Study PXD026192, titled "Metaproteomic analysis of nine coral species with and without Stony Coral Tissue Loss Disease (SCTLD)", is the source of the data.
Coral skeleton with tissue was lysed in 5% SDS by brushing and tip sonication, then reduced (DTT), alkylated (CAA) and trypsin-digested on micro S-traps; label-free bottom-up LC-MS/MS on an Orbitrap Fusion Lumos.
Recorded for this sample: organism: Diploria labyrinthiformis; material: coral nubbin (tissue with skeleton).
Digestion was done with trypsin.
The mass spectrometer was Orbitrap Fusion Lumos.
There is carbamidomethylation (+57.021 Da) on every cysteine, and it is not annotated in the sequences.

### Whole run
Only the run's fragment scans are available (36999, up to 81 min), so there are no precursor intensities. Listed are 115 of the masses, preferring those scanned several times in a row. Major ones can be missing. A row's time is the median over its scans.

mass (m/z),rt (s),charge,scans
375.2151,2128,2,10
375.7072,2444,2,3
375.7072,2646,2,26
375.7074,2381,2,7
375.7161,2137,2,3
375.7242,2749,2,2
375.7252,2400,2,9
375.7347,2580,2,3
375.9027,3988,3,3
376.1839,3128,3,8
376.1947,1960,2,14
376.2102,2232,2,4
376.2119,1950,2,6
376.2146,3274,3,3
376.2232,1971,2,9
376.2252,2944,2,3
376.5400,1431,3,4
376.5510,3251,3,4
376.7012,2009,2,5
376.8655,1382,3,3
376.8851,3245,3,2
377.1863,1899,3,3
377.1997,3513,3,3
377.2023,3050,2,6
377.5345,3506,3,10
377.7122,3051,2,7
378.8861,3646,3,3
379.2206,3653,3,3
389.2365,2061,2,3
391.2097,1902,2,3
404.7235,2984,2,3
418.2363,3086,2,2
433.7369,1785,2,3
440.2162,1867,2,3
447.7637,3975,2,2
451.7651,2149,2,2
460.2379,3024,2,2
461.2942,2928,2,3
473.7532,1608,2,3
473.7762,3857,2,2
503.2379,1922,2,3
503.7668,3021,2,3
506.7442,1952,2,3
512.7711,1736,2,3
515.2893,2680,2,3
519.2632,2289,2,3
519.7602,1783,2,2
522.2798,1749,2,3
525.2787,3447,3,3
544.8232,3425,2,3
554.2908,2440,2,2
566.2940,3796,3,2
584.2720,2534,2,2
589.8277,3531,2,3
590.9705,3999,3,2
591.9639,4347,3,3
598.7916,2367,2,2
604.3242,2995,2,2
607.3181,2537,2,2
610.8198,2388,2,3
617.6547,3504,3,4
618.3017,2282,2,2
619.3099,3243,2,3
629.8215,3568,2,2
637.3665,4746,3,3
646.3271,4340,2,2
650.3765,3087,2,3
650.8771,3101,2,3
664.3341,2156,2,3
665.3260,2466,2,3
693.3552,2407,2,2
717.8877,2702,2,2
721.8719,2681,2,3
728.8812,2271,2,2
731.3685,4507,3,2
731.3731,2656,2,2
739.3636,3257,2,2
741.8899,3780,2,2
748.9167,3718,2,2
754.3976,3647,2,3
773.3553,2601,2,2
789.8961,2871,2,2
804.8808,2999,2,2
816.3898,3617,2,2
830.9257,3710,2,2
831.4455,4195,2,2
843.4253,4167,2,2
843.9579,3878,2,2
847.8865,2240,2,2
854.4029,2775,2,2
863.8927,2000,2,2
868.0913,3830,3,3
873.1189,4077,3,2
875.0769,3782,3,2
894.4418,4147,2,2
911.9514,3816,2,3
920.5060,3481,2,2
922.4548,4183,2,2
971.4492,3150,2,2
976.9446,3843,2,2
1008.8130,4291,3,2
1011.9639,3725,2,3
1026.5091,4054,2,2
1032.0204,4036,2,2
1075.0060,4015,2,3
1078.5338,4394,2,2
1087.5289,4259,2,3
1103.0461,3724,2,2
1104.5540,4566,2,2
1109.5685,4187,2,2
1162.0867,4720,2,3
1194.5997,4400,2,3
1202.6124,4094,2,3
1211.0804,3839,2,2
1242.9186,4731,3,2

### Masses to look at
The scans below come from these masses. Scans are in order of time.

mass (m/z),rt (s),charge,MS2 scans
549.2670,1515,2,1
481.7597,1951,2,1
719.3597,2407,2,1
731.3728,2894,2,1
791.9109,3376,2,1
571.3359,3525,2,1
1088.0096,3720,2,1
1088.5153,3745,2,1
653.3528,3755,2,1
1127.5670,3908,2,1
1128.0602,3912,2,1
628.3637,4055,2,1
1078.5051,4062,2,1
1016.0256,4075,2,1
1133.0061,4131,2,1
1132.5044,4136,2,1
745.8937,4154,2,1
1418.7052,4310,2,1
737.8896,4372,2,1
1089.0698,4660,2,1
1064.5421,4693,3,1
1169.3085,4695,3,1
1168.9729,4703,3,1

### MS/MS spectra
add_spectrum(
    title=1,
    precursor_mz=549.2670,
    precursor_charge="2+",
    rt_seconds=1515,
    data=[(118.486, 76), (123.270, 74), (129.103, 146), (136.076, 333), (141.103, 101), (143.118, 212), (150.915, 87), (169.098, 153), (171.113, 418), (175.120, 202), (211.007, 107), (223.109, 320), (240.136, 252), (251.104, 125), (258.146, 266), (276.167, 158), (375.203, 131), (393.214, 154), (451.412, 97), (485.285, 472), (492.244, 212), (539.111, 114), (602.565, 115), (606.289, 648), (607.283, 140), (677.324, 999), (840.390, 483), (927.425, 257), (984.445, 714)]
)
Call: LGSYANSETR
ID confidence: 99%
Peaks accounted for:
m/z 136.08: Y immonium
m/z 143.12: a2
m/z 171.11: b2
m/z 175.12: y1
m/z 223.11: int SY-CO
m/z 240.14: b3-H2O
m/z 251.10: int SY
m/z 258.15: b3
m/z 276.17: y2
m/z 492.24: b5
m/z 606.29: b6
m/z 677.32: y6
m/z 840.39: y7
m/z 927.43: y8
m/z 984.45: y9

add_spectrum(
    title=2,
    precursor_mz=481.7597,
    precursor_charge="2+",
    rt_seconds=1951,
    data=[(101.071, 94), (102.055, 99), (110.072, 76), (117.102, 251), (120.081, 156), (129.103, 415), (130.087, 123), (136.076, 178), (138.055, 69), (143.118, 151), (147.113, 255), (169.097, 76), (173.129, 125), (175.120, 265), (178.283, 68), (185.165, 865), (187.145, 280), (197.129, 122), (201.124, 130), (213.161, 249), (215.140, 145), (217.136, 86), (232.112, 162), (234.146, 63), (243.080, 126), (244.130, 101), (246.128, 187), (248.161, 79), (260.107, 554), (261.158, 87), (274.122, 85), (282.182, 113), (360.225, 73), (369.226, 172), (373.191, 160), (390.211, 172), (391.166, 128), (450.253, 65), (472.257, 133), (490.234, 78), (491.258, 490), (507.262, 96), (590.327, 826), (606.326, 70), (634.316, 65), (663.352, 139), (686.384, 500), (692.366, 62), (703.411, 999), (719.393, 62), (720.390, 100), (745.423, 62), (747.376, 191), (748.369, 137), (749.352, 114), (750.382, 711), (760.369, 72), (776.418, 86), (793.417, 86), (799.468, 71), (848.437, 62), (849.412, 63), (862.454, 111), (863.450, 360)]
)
Call: VCIVTGASR
ID confidence: 99%
Peaks accounted for:
m/z 175.12: y1
m/z 232.11: a2
m/z 260.11: b2
m/z 373.19: b3
m/z 390.21: y4
m/z 472.26: b4
m/z 491.26: y5
m/z 590.33: y6
m/z 686.38: y7-NH3
m/z 703.41: y7
m/z 863.45: y8

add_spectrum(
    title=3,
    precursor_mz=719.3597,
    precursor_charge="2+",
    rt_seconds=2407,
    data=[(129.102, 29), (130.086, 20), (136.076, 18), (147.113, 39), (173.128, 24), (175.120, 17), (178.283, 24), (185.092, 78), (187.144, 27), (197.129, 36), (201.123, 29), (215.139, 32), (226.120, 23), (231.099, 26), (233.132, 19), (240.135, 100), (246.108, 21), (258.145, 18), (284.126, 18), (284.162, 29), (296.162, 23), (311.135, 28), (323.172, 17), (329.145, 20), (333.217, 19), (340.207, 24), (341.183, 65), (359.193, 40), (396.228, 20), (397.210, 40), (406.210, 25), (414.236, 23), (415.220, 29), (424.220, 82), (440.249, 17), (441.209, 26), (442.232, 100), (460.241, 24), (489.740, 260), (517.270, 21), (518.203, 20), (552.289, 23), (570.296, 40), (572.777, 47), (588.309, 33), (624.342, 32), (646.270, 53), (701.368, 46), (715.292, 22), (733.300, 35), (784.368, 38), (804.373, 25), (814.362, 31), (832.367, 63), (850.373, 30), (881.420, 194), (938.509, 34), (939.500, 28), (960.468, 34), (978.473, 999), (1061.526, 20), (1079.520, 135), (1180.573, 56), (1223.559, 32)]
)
Call: GSLTTPPCYQSVK
ID confidence: 98%
Peaks accounted for:
m/z 129.10: y1-H2O
m/z 130.09: y1-NH3
m/z 136.08: Y immonium
m/z 147.11: y1
m/z 173.13: int SL-CO
m/z 187.14: int LT-CO
m/z 197.13: int LT-H2O
m/z 201.12: int SL
m/z 215.14: int LT
m/z 240.14: b3-H2O
m/z 258.15: b3
m/z 296.16: int TPP
m/z 333.22: y3
m/z 341.18: b4-H2O
m/z 359.19: b4
m/z 397.21: int TTPP
m/z 441.21: y7²⁺
m/z 442.23: b5-H2O
m/z 460.24: b5
m/z 489.74: y8²⁺
m/z 624.34: y5
m/z 646.27: int PPCYQ
m/z 733.30: int PPCYQS
m/z 784.37: y6
m/z 881.42: y7
m/z 960.47: y8-H2O
m/z 978.47: y8
m/z 1079.52: y9
m/z 1180.57: y10

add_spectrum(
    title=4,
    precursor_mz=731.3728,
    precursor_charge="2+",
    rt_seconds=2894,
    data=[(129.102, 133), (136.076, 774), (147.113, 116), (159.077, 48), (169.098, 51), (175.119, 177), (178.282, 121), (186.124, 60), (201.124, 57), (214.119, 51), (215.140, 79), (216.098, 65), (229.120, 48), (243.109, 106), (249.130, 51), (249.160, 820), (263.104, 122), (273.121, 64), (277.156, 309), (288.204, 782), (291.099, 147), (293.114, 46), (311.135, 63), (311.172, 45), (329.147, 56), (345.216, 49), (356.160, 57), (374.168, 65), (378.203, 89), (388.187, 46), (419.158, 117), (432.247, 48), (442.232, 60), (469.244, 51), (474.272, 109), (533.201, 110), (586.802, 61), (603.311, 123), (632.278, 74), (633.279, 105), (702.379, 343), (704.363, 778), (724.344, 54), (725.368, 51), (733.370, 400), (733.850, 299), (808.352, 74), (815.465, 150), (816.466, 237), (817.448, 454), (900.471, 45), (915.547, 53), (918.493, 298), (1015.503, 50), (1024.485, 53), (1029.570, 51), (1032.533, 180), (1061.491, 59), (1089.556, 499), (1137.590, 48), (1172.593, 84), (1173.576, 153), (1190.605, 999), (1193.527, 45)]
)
Call: unidentified

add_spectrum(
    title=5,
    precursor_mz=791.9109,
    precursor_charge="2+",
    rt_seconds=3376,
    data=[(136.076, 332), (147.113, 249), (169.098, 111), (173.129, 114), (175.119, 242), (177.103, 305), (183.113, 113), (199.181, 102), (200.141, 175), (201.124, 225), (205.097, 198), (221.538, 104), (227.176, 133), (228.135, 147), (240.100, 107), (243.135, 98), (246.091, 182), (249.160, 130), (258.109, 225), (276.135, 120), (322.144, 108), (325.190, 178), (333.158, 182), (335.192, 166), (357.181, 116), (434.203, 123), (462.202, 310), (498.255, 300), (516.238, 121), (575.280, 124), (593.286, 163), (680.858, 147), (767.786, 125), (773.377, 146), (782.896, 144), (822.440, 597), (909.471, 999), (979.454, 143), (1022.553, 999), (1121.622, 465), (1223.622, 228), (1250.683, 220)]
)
Call: GFQEVISPNIYSTK
ID confidence: 99%
Peaks accounted for:
m/z 136.08: Y immonium
m/z 147.11: y1
m/z 173.13: int IS-CO
m/z 177.10: a2
m/z 183.11: int IS-H2O
m/z 200.14: int NI-CO
m/z 201.12: int IS
m/z 205.10: b2
m/z 228.14: int NI
m/z 240.10: int QE-H2O
m/z 258.11: int QE
m/z 276.14: int FQ
m/z 325.19: int PNI
m/z 333.16: b3
m/z 335.19: y3
m/z 357.18: int QEV
m/z 434.20: a4
m/z 462.20: b4
m/z 498.26: y4
m/z 575.28: int PNIYS
m/z 680.86: y12-H2O²⁺
m/z 782.90: prec-H2O²⁺
m/z 822.44: y7
m/z 909.47: y8
m/z 1022.55: y9
m/z 1121.62: y10
m/z 1250.68: y11

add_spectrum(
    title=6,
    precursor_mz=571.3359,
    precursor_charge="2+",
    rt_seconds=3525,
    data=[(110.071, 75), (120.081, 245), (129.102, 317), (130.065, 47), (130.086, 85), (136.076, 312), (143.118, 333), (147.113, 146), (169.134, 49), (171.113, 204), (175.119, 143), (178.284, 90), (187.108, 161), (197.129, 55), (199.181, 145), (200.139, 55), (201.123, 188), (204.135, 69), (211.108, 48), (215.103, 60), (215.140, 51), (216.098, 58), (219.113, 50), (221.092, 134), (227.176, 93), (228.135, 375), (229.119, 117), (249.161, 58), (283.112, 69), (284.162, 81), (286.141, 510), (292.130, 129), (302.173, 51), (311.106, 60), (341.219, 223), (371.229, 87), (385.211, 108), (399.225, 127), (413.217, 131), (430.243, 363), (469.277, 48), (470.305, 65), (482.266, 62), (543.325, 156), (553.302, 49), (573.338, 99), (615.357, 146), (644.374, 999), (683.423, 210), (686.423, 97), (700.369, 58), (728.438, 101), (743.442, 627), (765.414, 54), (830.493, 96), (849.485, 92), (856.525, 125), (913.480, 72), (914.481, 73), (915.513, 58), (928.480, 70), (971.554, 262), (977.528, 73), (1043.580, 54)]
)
Call: GIDLVTLPGTR
ID confidence: 99%
Peaks accounted for:
m/z 143.12: a2
m/z 171.11: b2
m/z 175.12: y1
m/z 197.13: int TL-H2O
m/z 201.12: int VT
m/z 215.14: int TL
m/z 229.12: int ID
m/z 286.14: b3
m/z 371.23: a4
m/z 399.23: b4
m/z 413.22: y4-NH3
m/z 430.24: y4
m/z 543.33: y5
m/z 644.37: y6
m/z 743.44: y7
m/z 856.53: y8
m/z 971.55: y9

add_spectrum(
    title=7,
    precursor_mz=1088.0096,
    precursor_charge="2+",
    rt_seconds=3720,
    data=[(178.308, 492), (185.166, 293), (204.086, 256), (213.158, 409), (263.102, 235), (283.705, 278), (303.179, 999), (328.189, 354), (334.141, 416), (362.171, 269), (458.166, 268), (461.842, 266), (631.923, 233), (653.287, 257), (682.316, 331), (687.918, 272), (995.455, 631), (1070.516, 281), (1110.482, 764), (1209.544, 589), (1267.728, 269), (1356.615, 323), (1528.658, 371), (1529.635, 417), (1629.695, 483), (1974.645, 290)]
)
Call: LVDFATGDFVDGNAATYDQR
ID confidence: 99%
Peaks accounted for:
m/z 185.17: a2
m/z 213.16: b2
m/z 263.10: int DF
m/z 303.18: y2
m/z 328.19: b3
m/z 334.14: int DFA
m/z 362.17: int VDF
m/z 682.32: y5
m/z 995.46: y9
m/z 1110.48: y10
m/z 1209.54: y11
m/z 1356.62: y12
m/z 1528.66: y14
m/z 1629.70: y15

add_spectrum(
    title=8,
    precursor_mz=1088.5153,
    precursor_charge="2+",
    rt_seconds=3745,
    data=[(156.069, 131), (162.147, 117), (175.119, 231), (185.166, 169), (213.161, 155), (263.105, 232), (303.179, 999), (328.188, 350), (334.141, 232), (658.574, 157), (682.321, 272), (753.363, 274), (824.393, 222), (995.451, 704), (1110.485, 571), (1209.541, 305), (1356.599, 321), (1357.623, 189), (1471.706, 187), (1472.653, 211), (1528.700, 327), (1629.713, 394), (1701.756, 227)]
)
Call: LVDFATGDFVDGNAATYDQR picked at isotope +1
ID confidence: 99%
Peaks accounted for:
m/z 175.12: y1
m/z 185.17: a2
m/z 213.16: b2
m/z 263.11: int DF
m/z 303.18: y2
m/z 328.19: b3
m/z 334.14: int DFA
m/z 682.32: y5
m/z 753.36: y6
m/z 824.39: y7
m/z 995.45: y9
m/z 1110.49: y10
m/z 1209.54: y11
m/z 1356.60: y12
m/z 1629.71: y15

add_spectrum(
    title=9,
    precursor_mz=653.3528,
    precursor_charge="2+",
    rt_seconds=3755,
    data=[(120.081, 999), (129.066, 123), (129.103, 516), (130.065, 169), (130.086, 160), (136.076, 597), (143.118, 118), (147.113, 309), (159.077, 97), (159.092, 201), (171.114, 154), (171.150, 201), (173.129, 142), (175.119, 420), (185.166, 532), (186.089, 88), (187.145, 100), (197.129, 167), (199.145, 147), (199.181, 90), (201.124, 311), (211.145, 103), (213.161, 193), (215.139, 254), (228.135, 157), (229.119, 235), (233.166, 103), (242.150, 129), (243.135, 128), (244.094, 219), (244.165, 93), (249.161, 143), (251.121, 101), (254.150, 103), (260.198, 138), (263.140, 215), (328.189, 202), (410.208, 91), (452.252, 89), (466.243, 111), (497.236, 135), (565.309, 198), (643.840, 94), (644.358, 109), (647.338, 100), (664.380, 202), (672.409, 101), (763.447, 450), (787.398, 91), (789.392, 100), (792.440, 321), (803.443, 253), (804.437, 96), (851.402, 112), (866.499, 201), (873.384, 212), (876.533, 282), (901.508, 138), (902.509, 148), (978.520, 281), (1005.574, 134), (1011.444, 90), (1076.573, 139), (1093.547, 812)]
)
Call: VIDWNLVYQR
ID confidence: 98%
Peaks accounted for:
m/z 136.08: Y immonium
m/z 159.09: W immonium
m/z 175.12: y1
m/z 185.17: a2
m/z 213.16: b2
m/z 328.19: b3
m/z 466.24: y3
m/z 565.31: y4
m/z 792.44: y6
m/z 978.52: y7
m/z 1093.55: y8

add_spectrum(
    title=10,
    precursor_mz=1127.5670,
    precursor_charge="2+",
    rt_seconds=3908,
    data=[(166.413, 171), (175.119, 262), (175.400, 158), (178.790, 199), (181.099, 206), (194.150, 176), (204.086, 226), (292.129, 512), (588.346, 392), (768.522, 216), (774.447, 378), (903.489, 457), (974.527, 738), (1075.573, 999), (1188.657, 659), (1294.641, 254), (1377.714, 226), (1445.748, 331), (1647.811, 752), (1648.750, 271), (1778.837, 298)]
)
Call: ALYQMSDEQLTAESVTQLAR
ID confidence: 90%
Peaks accounted for:
m/z 175.12: y1
m/z 292.13: int YQ
m/z 588.35: y5
m/z 774.45: y7
m/z 903.49: y8
m/z 974.53: y9
m/z 1075.57: y10
m/z 1188.66: y11
m/z 1445.75: y13
m/z 1647.81: y15
m/z 1648.75: b15-H2O

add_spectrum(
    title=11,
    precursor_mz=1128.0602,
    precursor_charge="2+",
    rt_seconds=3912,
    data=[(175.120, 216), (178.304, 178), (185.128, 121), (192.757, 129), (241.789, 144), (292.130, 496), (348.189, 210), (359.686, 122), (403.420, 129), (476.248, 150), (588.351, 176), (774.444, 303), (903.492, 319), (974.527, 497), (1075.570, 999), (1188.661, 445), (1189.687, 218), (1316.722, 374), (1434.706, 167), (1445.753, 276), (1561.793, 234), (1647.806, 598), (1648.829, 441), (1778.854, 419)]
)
Call: ALYQMSDEQLTAESVTQLAR picked at isotope +1
ID confidence: 99%
Peaks accounted for:
m/z 175.12: y1
m/z 185.13: b2
m/z 292.13: int YQ
m/z 348.19: b3
m/z 476.25: b4
m/z 588.35: y5
m/z 774.44: y7
m/z 903.49: y8
m/z 974.53: y9
m/z 1075.57: y10
m/z 1188.66: y11
m/z 1316.72: y12
m/z 1445.75: y13
m/z 1647.81: y15
m/z 1778.85: y16

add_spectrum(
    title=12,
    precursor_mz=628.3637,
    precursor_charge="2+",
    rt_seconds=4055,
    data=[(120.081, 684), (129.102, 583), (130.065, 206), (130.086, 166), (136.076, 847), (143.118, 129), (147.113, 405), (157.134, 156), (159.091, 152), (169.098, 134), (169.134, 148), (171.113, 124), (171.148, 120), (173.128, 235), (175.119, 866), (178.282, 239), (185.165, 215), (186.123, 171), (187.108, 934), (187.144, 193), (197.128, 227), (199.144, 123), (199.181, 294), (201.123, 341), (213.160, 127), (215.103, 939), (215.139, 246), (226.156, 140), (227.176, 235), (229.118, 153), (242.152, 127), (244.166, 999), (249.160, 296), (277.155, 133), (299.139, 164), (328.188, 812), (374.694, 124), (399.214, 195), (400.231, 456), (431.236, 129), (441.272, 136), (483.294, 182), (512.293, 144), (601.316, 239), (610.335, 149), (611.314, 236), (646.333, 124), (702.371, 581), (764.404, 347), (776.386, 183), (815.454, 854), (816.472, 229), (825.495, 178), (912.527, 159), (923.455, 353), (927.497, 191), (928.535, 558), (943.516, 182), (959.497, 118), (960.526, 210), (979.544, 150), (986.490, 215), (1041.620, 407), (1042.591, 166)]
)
Call: DVLLLTLEDPK
ID confidence: 99%
Peaks accounted for:
m/z 129.10: y1-H2O
m/z 130.09: y1-NH3
m/z 147.11: y1
m/z 187.11: a2
m/z 215.10: b2
m/z 226.16: y2-H2O
m/z 244.17: y2
m/z 328.19: b3
m/z 441.27: b4
m/z 601.32: y5
m/z 702.37: y6
m/z 815.45: y7
m/z 928.54: y8
m/z 1041.62: y9

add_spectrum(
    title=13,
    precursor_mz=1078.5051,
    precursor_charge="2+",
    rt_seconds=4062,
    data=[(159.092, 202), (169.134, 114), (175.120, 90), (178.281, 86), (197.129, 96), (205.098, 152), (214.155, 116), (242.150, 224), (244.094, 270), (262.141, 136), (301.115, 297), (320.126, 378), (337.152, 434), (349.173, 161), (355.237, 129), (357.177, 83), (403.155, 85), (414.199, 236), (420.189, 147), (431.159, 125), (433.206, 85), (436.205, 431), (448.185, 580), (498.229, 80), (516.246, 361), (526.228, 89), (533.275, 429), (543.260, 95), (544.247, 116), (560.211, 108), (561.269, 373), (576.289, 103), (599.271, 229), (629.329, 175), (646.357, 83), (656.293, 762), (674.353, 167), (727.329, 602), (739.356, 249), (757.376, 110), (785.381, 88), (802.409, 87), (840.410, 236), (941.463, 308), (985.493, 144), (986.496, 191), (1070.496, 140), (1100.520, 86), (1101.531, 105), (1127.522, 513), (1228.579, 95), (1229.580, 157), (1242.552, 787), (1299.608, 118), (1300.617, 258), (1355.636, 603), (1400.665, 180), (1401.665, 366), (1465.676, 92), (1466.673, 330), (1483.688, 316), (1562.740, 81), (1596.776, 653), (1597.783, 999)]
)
Call: WSNGDPVTAQDFVYSWQR
ID confidence: 90%
Peaks accounted for:
m/z 159.09: W immonium
m/z 175.12: y1
m/z 560.21: b5
m/z 576.29: y4
m/z 739.36: y5
m/z 985.49: y7
m/z 1100.52: y8
m/z 1101.53: y8+i
m/z 1228.58: y9
m/z 1299.61: y10
m/z 1400.67: y11
m/z 1596.78: y13
m/z 1597.78: y13+i

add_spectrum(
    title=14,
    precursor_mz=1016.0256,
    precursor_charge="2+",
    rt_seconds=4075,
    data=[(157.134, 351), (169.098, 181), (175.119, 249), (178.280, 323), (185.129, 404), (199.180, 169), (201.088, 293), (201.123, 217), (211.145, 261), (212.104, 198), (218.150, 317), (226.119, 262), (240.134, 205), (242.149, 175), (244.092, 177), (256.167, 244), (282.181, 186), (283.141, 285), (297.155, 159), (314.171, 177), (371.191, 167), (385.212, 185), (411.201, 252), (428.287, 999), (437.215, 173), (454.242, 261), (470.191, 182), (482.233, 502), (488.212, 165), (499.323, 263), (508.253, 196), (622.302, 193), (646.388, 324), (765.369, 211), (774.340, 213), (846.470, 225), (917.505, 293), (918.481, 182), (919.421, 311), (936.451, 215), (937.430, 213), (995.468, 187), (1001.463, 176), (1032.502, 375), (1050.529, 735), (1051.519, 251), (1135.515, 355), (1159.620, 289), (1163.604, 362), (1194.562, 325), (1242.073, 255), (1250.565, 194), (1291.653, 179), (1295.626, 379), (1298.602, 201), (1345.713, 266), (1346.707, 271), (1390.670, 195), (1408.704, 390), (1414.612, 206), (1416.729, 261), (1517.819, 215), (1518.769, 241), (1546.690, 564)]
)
Call: ALAEQTADAELAAEFAPIAK picked at isotope +1
ID confidence: 55%
Runners-up: ALAEQ[Deamidated]TADAELAAEFAPIAK [40%]
Deamidation and a 13C precursor both add about 1 Da.
Peaks accounted for (first sequence):
m/z 157.13: a2
m/z 185.13: b2
m/z 201.12: y2-NH3
m/z 218.15: y2
m/z 256.17: b3
m/z 282.18: int API
m/z 314.17: int LAE
m/z 385.21: b4
m/z 428.29: y4
m/z 499.32: y5
m/z 646.39: y6
m/z 846.47: y8
m/z 917.51: y9
m/z 1159.62: y11
m/z 1345.71: y13
m/z 1346.71: y13+i
m/z 1416.73: y14

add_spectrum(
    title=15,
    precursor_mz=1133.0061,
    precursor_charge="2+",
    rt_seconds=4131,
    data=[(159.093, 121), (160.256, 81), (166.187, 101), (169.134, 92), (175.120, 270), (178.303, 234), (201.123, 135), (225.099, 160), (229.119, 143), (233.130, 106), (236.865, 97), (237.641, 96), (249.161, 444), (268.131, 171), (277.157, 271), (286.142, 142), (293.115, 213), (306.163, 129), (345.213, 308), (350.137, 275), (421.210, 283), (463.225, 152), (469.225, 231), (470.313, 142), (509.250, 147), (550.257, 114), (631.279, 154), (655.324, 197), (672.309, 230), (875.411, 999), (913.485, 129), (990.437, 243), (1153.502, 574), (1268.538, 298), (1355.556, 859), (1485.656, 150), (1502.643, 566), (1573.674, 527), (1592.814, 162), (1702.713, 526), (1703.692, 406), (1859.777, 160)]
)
Call: IYEGVEAFSDYDGYSVYMR picked at isotope +1
ID confidence: 99%
Peaks accounted for:
m/z 175.12: y1
m/z 201.12: int VE-CO
m/z 229.12: int VE
m/z 249.16: a2
m/z 268.13: int EGV-H2O
m/z 277.16: b2
m/z 286.14: int EGV
m/z 293.12: int YE
m/z 306.16: y2
m/z 350.14: int YEG
m/z 463.23: b4
m/z 469.23: y3
m/z 655.32: y5
m/z 875.41: y7
m/z 990.44: y8
m/z 1153.50: y9
m/z 1268.54: y10
m/z 1355.56: y11
m/z 1502.64: y12
m/z 1573.67: y13
m/z 1702.71: y14

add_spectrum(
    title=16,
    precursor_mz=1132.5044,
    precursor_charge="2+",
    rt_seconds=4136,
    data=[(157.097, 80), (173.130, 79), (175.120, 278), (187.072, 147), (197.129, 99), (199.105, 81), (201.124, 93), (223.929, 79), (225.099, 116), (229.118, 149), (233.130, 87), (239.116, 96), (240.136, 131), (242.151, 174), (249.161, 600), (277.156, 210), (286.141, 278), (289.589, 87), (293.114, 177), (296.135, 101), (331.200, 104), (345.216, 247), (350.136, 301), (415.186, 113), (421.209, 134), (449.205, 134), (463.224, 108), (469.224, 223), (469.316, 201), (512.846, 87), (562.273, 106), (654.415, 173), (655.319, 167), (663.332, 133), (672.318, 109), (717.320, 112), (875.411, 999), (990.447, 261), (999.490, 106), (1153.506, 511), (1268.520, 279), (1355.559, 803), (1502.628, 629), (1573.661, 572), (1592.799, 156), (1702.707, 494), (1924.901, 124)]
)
Call: IYEGVEAFSDYDGYSVYMR
ID confidence: 99%
Peaks accounted for:
m/z 157.10: int GV
m/z 175.12: y1
m/z 187.07: int EG
m/z 201.12: int VE-CO
m/z 229.12: int VE
m/z 249.16: a2
m/z 277.16: b2
m/z 286.14: int EGV
m/z 293.11: int YE
m/z 350.14: int YEG
m/z 415.19: int EGVE
m/z 449.21: int YEGV
m/z 463.22: b4
m/z 469.22: y3
m/z 655.32: y5
m/z 875.41: y7
m/z 990.45: y8
m/z 1153.51: y9
m/z 1268.52: y10
m/z 1355.56: y11
m/z 1502.63: y12
m/z 1573.66: y13
m/z 1702.71: y14

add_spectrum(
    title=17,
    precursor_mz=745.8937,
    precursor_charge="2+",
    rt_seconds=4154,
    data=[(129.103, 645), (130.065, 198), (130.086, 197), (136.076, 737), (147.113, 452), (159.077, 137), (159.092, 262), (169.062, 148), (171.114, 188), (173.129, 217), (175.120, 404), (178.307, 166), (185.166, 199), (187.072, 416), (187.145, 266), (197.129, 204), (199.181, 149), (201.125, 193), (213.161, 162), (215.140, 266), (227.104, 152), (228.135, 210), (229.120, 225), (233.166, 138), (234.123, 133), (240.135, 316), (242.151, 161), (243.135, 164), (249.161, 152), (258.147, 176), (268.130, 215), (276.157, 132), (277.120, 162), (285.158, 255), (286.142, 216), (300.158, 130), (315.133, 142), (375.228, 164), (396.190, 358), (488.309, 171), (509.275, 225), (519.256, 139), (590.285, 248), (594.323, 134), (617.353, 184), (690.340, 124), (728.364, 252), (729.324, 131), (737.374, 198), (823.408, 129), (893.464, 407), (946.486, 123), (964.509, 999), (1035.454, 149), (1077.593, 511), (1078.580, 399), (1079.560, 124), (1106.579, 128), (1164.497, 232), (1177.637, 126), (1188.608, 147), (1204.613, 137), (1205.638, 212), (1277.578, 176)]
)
Call: EGVQLAFEELVEK
ID confidence: 99%
Peaks accounted for:
m/z 129.10: y1-H2O
m/z 130.09: y1-NH3
m/z 147.11: y1
m/z 159.08: a2
m/z 169.06: b2-H2O
m/z 185.17: int LV-CO
m/z 187.07: b2
m/z 201.13: int VE-CO
m/z 213.16: int LV
m/z 215.14: int EL-CO
m/z 228.14: int VQ
m/z 229.12: int VE
m/z 242.15: int QL
m/z 243.14: int EL
m/z 258.15: a3
m/z 268.13: b3-H2O
m/z 276.16: y2
m/z 277.12: int FE
m/z 285.16: int GVQ
m/z 286.14: b3
m/z 375.23: y3
m/z 396.19: b4-H2O
m/z 488.31: y4
m/z 509.28: b5-H2O
m/z 594.32: y10-H2O²⁺
m/z 617.35: y5
m/z 728.36: b7-NH3
m/z 737.37: prec-NH3²⁺
m/z 893.46: y7
m/z 946.49: y8-H2O
m/z 964.51: y8
m/z 1077.59: y9
m/z 1188.61: y10-NH3
m/z 1205.64: y10

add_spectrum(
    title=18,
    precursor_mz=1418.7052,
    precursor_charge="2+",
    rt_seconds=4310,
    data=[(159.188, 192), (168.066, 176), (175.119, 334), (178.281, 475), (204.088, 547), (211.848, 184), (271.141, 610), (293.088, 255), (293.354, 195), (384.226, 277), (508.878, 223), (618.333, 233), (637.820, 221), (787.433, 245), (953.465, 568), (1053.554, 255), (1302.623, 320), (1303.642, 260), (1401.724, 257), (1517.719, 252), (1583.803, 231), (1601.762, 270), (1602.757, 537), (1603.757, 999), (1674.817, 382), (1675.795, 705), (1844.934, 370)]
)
Call: AAQILSDEYGIASDVYSVTSFNEVTR picked at isotope +1
ID confidence: 90%
Peaks accounted for:
m/z 175.12: y1
m/z 271.14: b3
m/z 384.23: b4
m/z 953.47: y8
m/z 1302.62: y11
m/z 1401.72: y12
m/z 1603.76: y14
m/z 1674.82: y15
m/z 1844.93: y17

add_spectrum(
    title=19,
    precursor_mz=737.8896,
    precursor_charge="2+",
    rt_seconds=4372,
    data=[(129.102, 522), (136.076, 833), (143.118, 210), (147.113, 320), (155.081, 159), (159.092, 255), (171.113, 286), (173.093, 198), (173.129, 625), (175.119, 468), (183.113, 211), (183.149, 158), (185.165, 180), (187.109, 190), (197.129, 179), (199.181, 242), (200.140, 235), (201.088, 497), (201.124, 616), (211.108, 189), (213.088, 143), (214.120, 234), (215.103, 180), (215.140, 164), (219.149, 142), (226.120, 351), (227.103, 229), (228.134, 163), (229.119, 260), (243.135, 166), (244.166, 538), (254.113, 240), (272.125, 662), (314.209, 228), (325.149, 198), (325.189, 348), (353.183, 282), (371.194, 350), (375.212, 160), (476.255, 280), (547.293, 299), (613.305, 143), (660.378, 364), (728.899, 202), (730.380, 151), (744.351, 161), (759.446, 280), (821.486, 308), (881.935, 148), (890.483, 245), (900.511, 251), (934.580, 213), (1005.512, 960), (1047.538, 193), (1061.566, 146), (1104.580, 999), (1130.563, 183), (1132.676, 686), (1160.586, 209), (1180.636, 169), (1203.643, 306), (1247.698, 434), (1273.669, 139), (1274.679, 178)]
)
Call: EAAVVDMVLATMPK
ID confidence: 99%
Peaks accounted for:
m/z 129.10: y1-H2O
m/z 147.11: y1
m/z 173.09: a2
m/z 201.09: b2
m/z 244.17: y2
m/z 254.11: b3-H2O
m/z 272.13: b3
m/z 353.18: b4-H2O
m/z 371.19: b4
m/z 375.21: y3
m/z 476.26: y4
m/z 547.29: y5
m/z 660.38: y6
m/z 759.45: y7
m/z 890.48: y8
m/z 1005.51: y9
m/z 1104.58: y10
m/z 1203.64: y11
m/z 1274.68: y12

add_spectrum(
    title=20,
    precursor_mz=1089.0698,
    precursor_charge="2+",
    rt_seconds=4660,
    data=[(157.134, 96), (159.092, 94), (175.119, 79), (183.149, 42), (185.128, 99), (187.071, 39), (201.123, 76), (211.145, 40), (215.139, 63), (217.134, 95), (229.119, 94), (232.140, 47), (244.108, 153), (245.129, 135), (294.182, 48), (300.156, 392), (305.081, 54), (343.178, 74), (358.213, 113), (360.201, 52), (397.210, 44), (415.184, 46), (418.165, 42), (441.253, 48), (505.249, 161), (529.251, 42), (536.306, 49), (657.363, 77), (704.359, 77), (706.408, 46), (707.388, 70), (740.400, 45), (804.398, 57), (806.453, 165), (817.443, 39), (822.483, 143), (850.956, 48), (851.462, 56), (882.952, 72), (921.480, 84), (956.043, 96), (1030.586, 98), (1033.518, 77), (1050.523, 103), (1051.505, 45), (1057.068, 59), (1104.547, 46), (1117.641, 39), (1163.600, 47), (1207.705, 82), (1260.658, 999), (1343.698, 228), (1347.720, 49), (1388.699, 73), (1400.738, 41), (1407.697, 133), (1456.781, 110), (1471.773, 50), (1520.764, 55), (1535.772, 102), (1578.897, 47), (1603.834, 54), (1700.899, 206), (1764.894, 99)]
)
Call: AIDLPFLM[Oxidation]PIEDVFSIQGR
ID confidence: 99%
Peaks accounted for:
m/z 157.13: a2
m/z 175.12: y1
m/z 183.15: int LP-CO
m/z 185.13: b2
m/z 201.12: int SI
m/z 211.15: int LP
m/z 217.13: int PF-CO
m/z 229.12: int ID
m/z 232.14: y2
m/z 245.13: int PF
m/z 300.16: b3
m/z 343.18: y3-NH3
m/z 358.21: int LPF
m/z 360.20: y3
m/z 505.25: int PFLM[Oxidation]
m/z 657.36: b6
m/z 704.36: y12²⁺
m/z 707.39: y6
m/z 806.45: y7
m/z 850.96: y15-CH4SO²⁺
m/z 851.46: y15-CH4SO²⁺+i
m/z 882.95: y15²⁺
m/z 921.48: y8
m/z 1050.52: y9
m/z 1057.07: prec-CH4SO²⁺
m/z 1163.60: y10
m/z 1260.66: y11
m/z 1343.70: y12-CH4SO
m/z 1407.70: y12
m/z 1456.78: y13-CH4SO
m/z 1520.76: y13
m/z 1700.90: y15-CH4SO
m/z 1764.89: y15

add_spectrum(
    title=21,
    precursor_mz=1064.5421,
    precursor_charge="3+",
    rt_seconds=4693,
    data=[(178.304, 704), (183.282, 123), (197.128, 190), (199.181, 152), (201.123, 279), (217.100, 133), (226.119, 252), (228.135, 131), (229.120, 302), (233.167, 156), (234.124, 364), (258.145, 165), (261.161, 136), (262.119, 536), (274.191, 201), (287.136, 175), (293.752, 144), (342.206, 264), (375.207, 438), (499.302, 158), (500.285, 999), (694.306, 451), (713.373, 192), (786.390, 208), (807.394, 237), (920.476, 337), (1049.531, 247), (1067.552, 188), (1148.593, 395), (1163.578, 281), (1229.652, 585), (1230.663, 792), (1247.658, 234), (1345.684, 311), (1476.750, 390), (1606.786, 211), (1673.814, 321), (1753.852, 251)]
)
Call: SITNEQILDAIAEMSVTQVVELISAMEEK
ID confidence: 90%
Peaks accounted for:
m/z 201.12: b2
m/z 258.15: y2-H2O
m/z 694.31: y6
m/z 786.39: b7
m/z 807.39: y7
m/z 920.48: y8
m/z 1049.53: y9
m/z 1067.55: b10-H2O
m/z 1148.59: y10
m/z 1229.65: y11-H2O
m/z 1230.66: y11-H2O+i
m/z 1247.66: y11
m/z 1476.75: y13

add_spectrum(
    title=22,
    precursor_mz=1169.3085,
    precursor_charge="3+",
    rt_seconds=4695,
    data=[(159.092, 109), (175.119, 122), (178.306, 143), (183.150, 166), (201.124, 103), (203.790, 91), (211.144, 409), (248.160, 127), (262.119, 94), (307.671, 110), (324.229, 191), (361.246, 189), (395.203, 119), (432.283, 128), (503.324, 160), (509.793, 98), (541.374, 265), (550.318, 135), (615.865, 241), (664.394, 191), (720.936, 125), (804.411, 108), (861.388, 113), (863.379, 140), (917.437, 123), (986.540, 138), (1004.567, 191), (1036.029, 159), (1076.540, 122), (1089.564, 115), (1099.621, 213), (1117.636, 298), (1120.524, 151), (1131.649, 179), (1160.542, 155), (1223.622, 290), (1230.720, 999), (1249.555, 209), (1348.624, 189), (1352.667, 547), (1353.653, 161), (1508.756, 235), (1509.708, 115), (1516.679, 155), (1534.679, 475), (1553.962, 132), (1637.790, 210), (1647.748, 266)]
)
Call: VPVIGGHSGVTILPLLSQVEGVEFSDEEIAALTK picked at isotope +1
ID confidence: 90%
Peaks accounted for:
m/z 183.15: int LP-CO
m/z 201.12: int VT
m/z 211.14: int LP
m/z 248.16: y2
m/z 324.23: int ILP
m/z 361.25: y3
m/z 432.28: y4
m/z 503.32: y5
m/z 550.32: b12-H2O²⁺
m/z 615.87: b13²⁺
m/z 664.39: b14²⁺
m/z 720.94: b15²⁺
m/z 986.54: b11-H2O
m/z 1004.57: b11
m/z 1076.54: y10
m/z 1089.56: y20²⁺
m/z 1099.62: b12-H2O
m/z 1117.64: b12
m/z 1223.62: y11
m/z 1230.72: b13
m/z 1352.67: y12
m/z 1508.76: y14
m/z 1553.96: b16
m/z 1637.79: y15

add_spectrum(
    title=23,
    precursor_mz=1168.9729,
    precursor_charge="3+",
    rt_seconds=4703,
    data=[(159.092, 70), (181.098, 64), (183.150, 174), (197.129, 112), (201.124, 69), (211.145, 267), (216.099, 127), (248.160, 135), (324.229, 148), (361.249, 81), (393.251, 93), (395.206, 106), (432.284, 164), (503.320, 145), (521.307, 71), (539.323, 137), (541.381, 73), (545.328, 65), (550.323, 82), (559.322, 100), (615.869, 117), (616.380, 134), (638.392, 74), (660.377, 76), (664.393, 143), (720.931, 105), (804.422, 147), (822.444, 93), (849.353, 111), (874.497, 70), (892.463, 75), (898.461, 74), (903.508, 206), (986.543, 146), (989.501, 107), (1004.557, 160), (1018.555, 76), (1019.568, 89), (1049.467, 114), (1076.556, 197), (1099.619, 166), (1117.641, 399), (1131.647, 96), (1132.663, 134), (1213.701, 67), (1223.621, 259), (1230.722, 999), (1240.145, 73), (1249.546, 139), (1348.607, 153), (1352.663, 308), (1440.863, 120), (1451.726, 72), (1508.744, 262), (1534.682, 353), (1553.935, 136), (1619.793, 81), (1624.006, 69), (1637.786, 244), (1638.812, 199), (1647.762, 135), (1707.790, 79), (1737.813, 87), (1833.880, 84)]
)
Call: VPVIGGHSGVTILPLLSQVEGVEFSDEEIAALTK
ID confidence: 99%
Peaks accounted for:
m/z 183.15: int LP-CO
m/z 197.13: b2
m/z 201.12: int VT
m/z 211.15: int LP
m/z 216.10: int SQ
m/z 248.16: y2
m/z 324.23: int ILP
m/z 361.25: y3
m/z 432.28: y4
m/z 503.32: y5
m/z 539.32: int PLLSQ
m/z 550.32: b12-H2O²⁺
m/z 559.32: b12²⁺
m/z 615.87: b13²⁺
m/z 638.39: int PLLSQV
m/z 660.38: b7
m/z 664.39: b14²⁺
m/z 720.93: b15²⁺
m/z 804.42: b9
m/z 874.50: y8
m/z 903.51: b10
m/z 986.54: b11-H2O
m/z 989.50: y9
m/z 1004.56: b11
m/z 1076.56: y10
m/z 1099.62: b12-H2O
m/z 1117.64: b12
m/z 1223.62: y11
m/z 1230.72: b13
m/z 1352.66: y12
m/z 1440.86: b15
m/z 1451.73: y13
m/z 1508.74: y14
m/z 1553.94: b16
m/z 1619.79: y15-H2O
m/z 1637.79: y15

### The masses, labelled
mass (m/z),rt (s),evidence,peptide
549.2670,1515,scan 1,LGSYANSETR
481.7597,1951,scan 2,VCIVTGASR
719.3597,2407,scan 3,GSLTTPPCYQSVK
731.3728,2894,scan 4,unlabelled
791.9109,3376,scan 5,GFQEVISPNIYSTK
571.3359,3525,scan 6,GIDLVTLPGTR
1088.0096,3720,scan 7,LVDFATGDFVDGNAATYDQR
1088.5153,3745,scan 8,LVDFATGDFVDGNAATYDQR picked at isotope +1
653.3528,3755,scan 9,VIDWNLVYQR
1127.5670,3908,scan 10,ALYQMSDEQLTAESVTQLAR
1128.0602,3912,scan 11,ALYQMSDEQLTAESVTQLAR picked at isotope +1
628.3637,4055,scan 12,DVLLLTLEDPK
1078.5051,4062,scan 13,WSNGDPVTAQDFVYSWQR
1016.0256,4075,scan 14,ALAEQTADAELAAEFAPIAK picked at isotope +1 (uncertain)
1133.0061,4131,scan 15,IYEGVEAFSDYDGYSVYMR picked at isotope +1
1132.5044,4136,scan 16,IYEGVEAFSDYDGYSVYMR
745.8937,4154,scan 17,EGVQLAFEELVEK
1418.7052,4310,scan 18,AAQILSDEYGIASDVYSVTSFNEVTR picked at isotope +1
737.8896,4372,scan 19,EAAVVDMVLATMPK
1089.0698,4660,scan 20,AIDLPFLM[Oxidation]PIEDVFSIQGR
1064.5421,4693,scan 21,SITNEQILDAIAEMSVTQVVELISAMEEK
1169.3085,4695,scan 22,VPVIGGHSGVTILPLLSQVEGVEFSDEEIAALTK picked at isotope +1
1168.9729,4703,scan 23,VPVIGGHSGVTILPLLSQVEGVEFSDEEIAALTK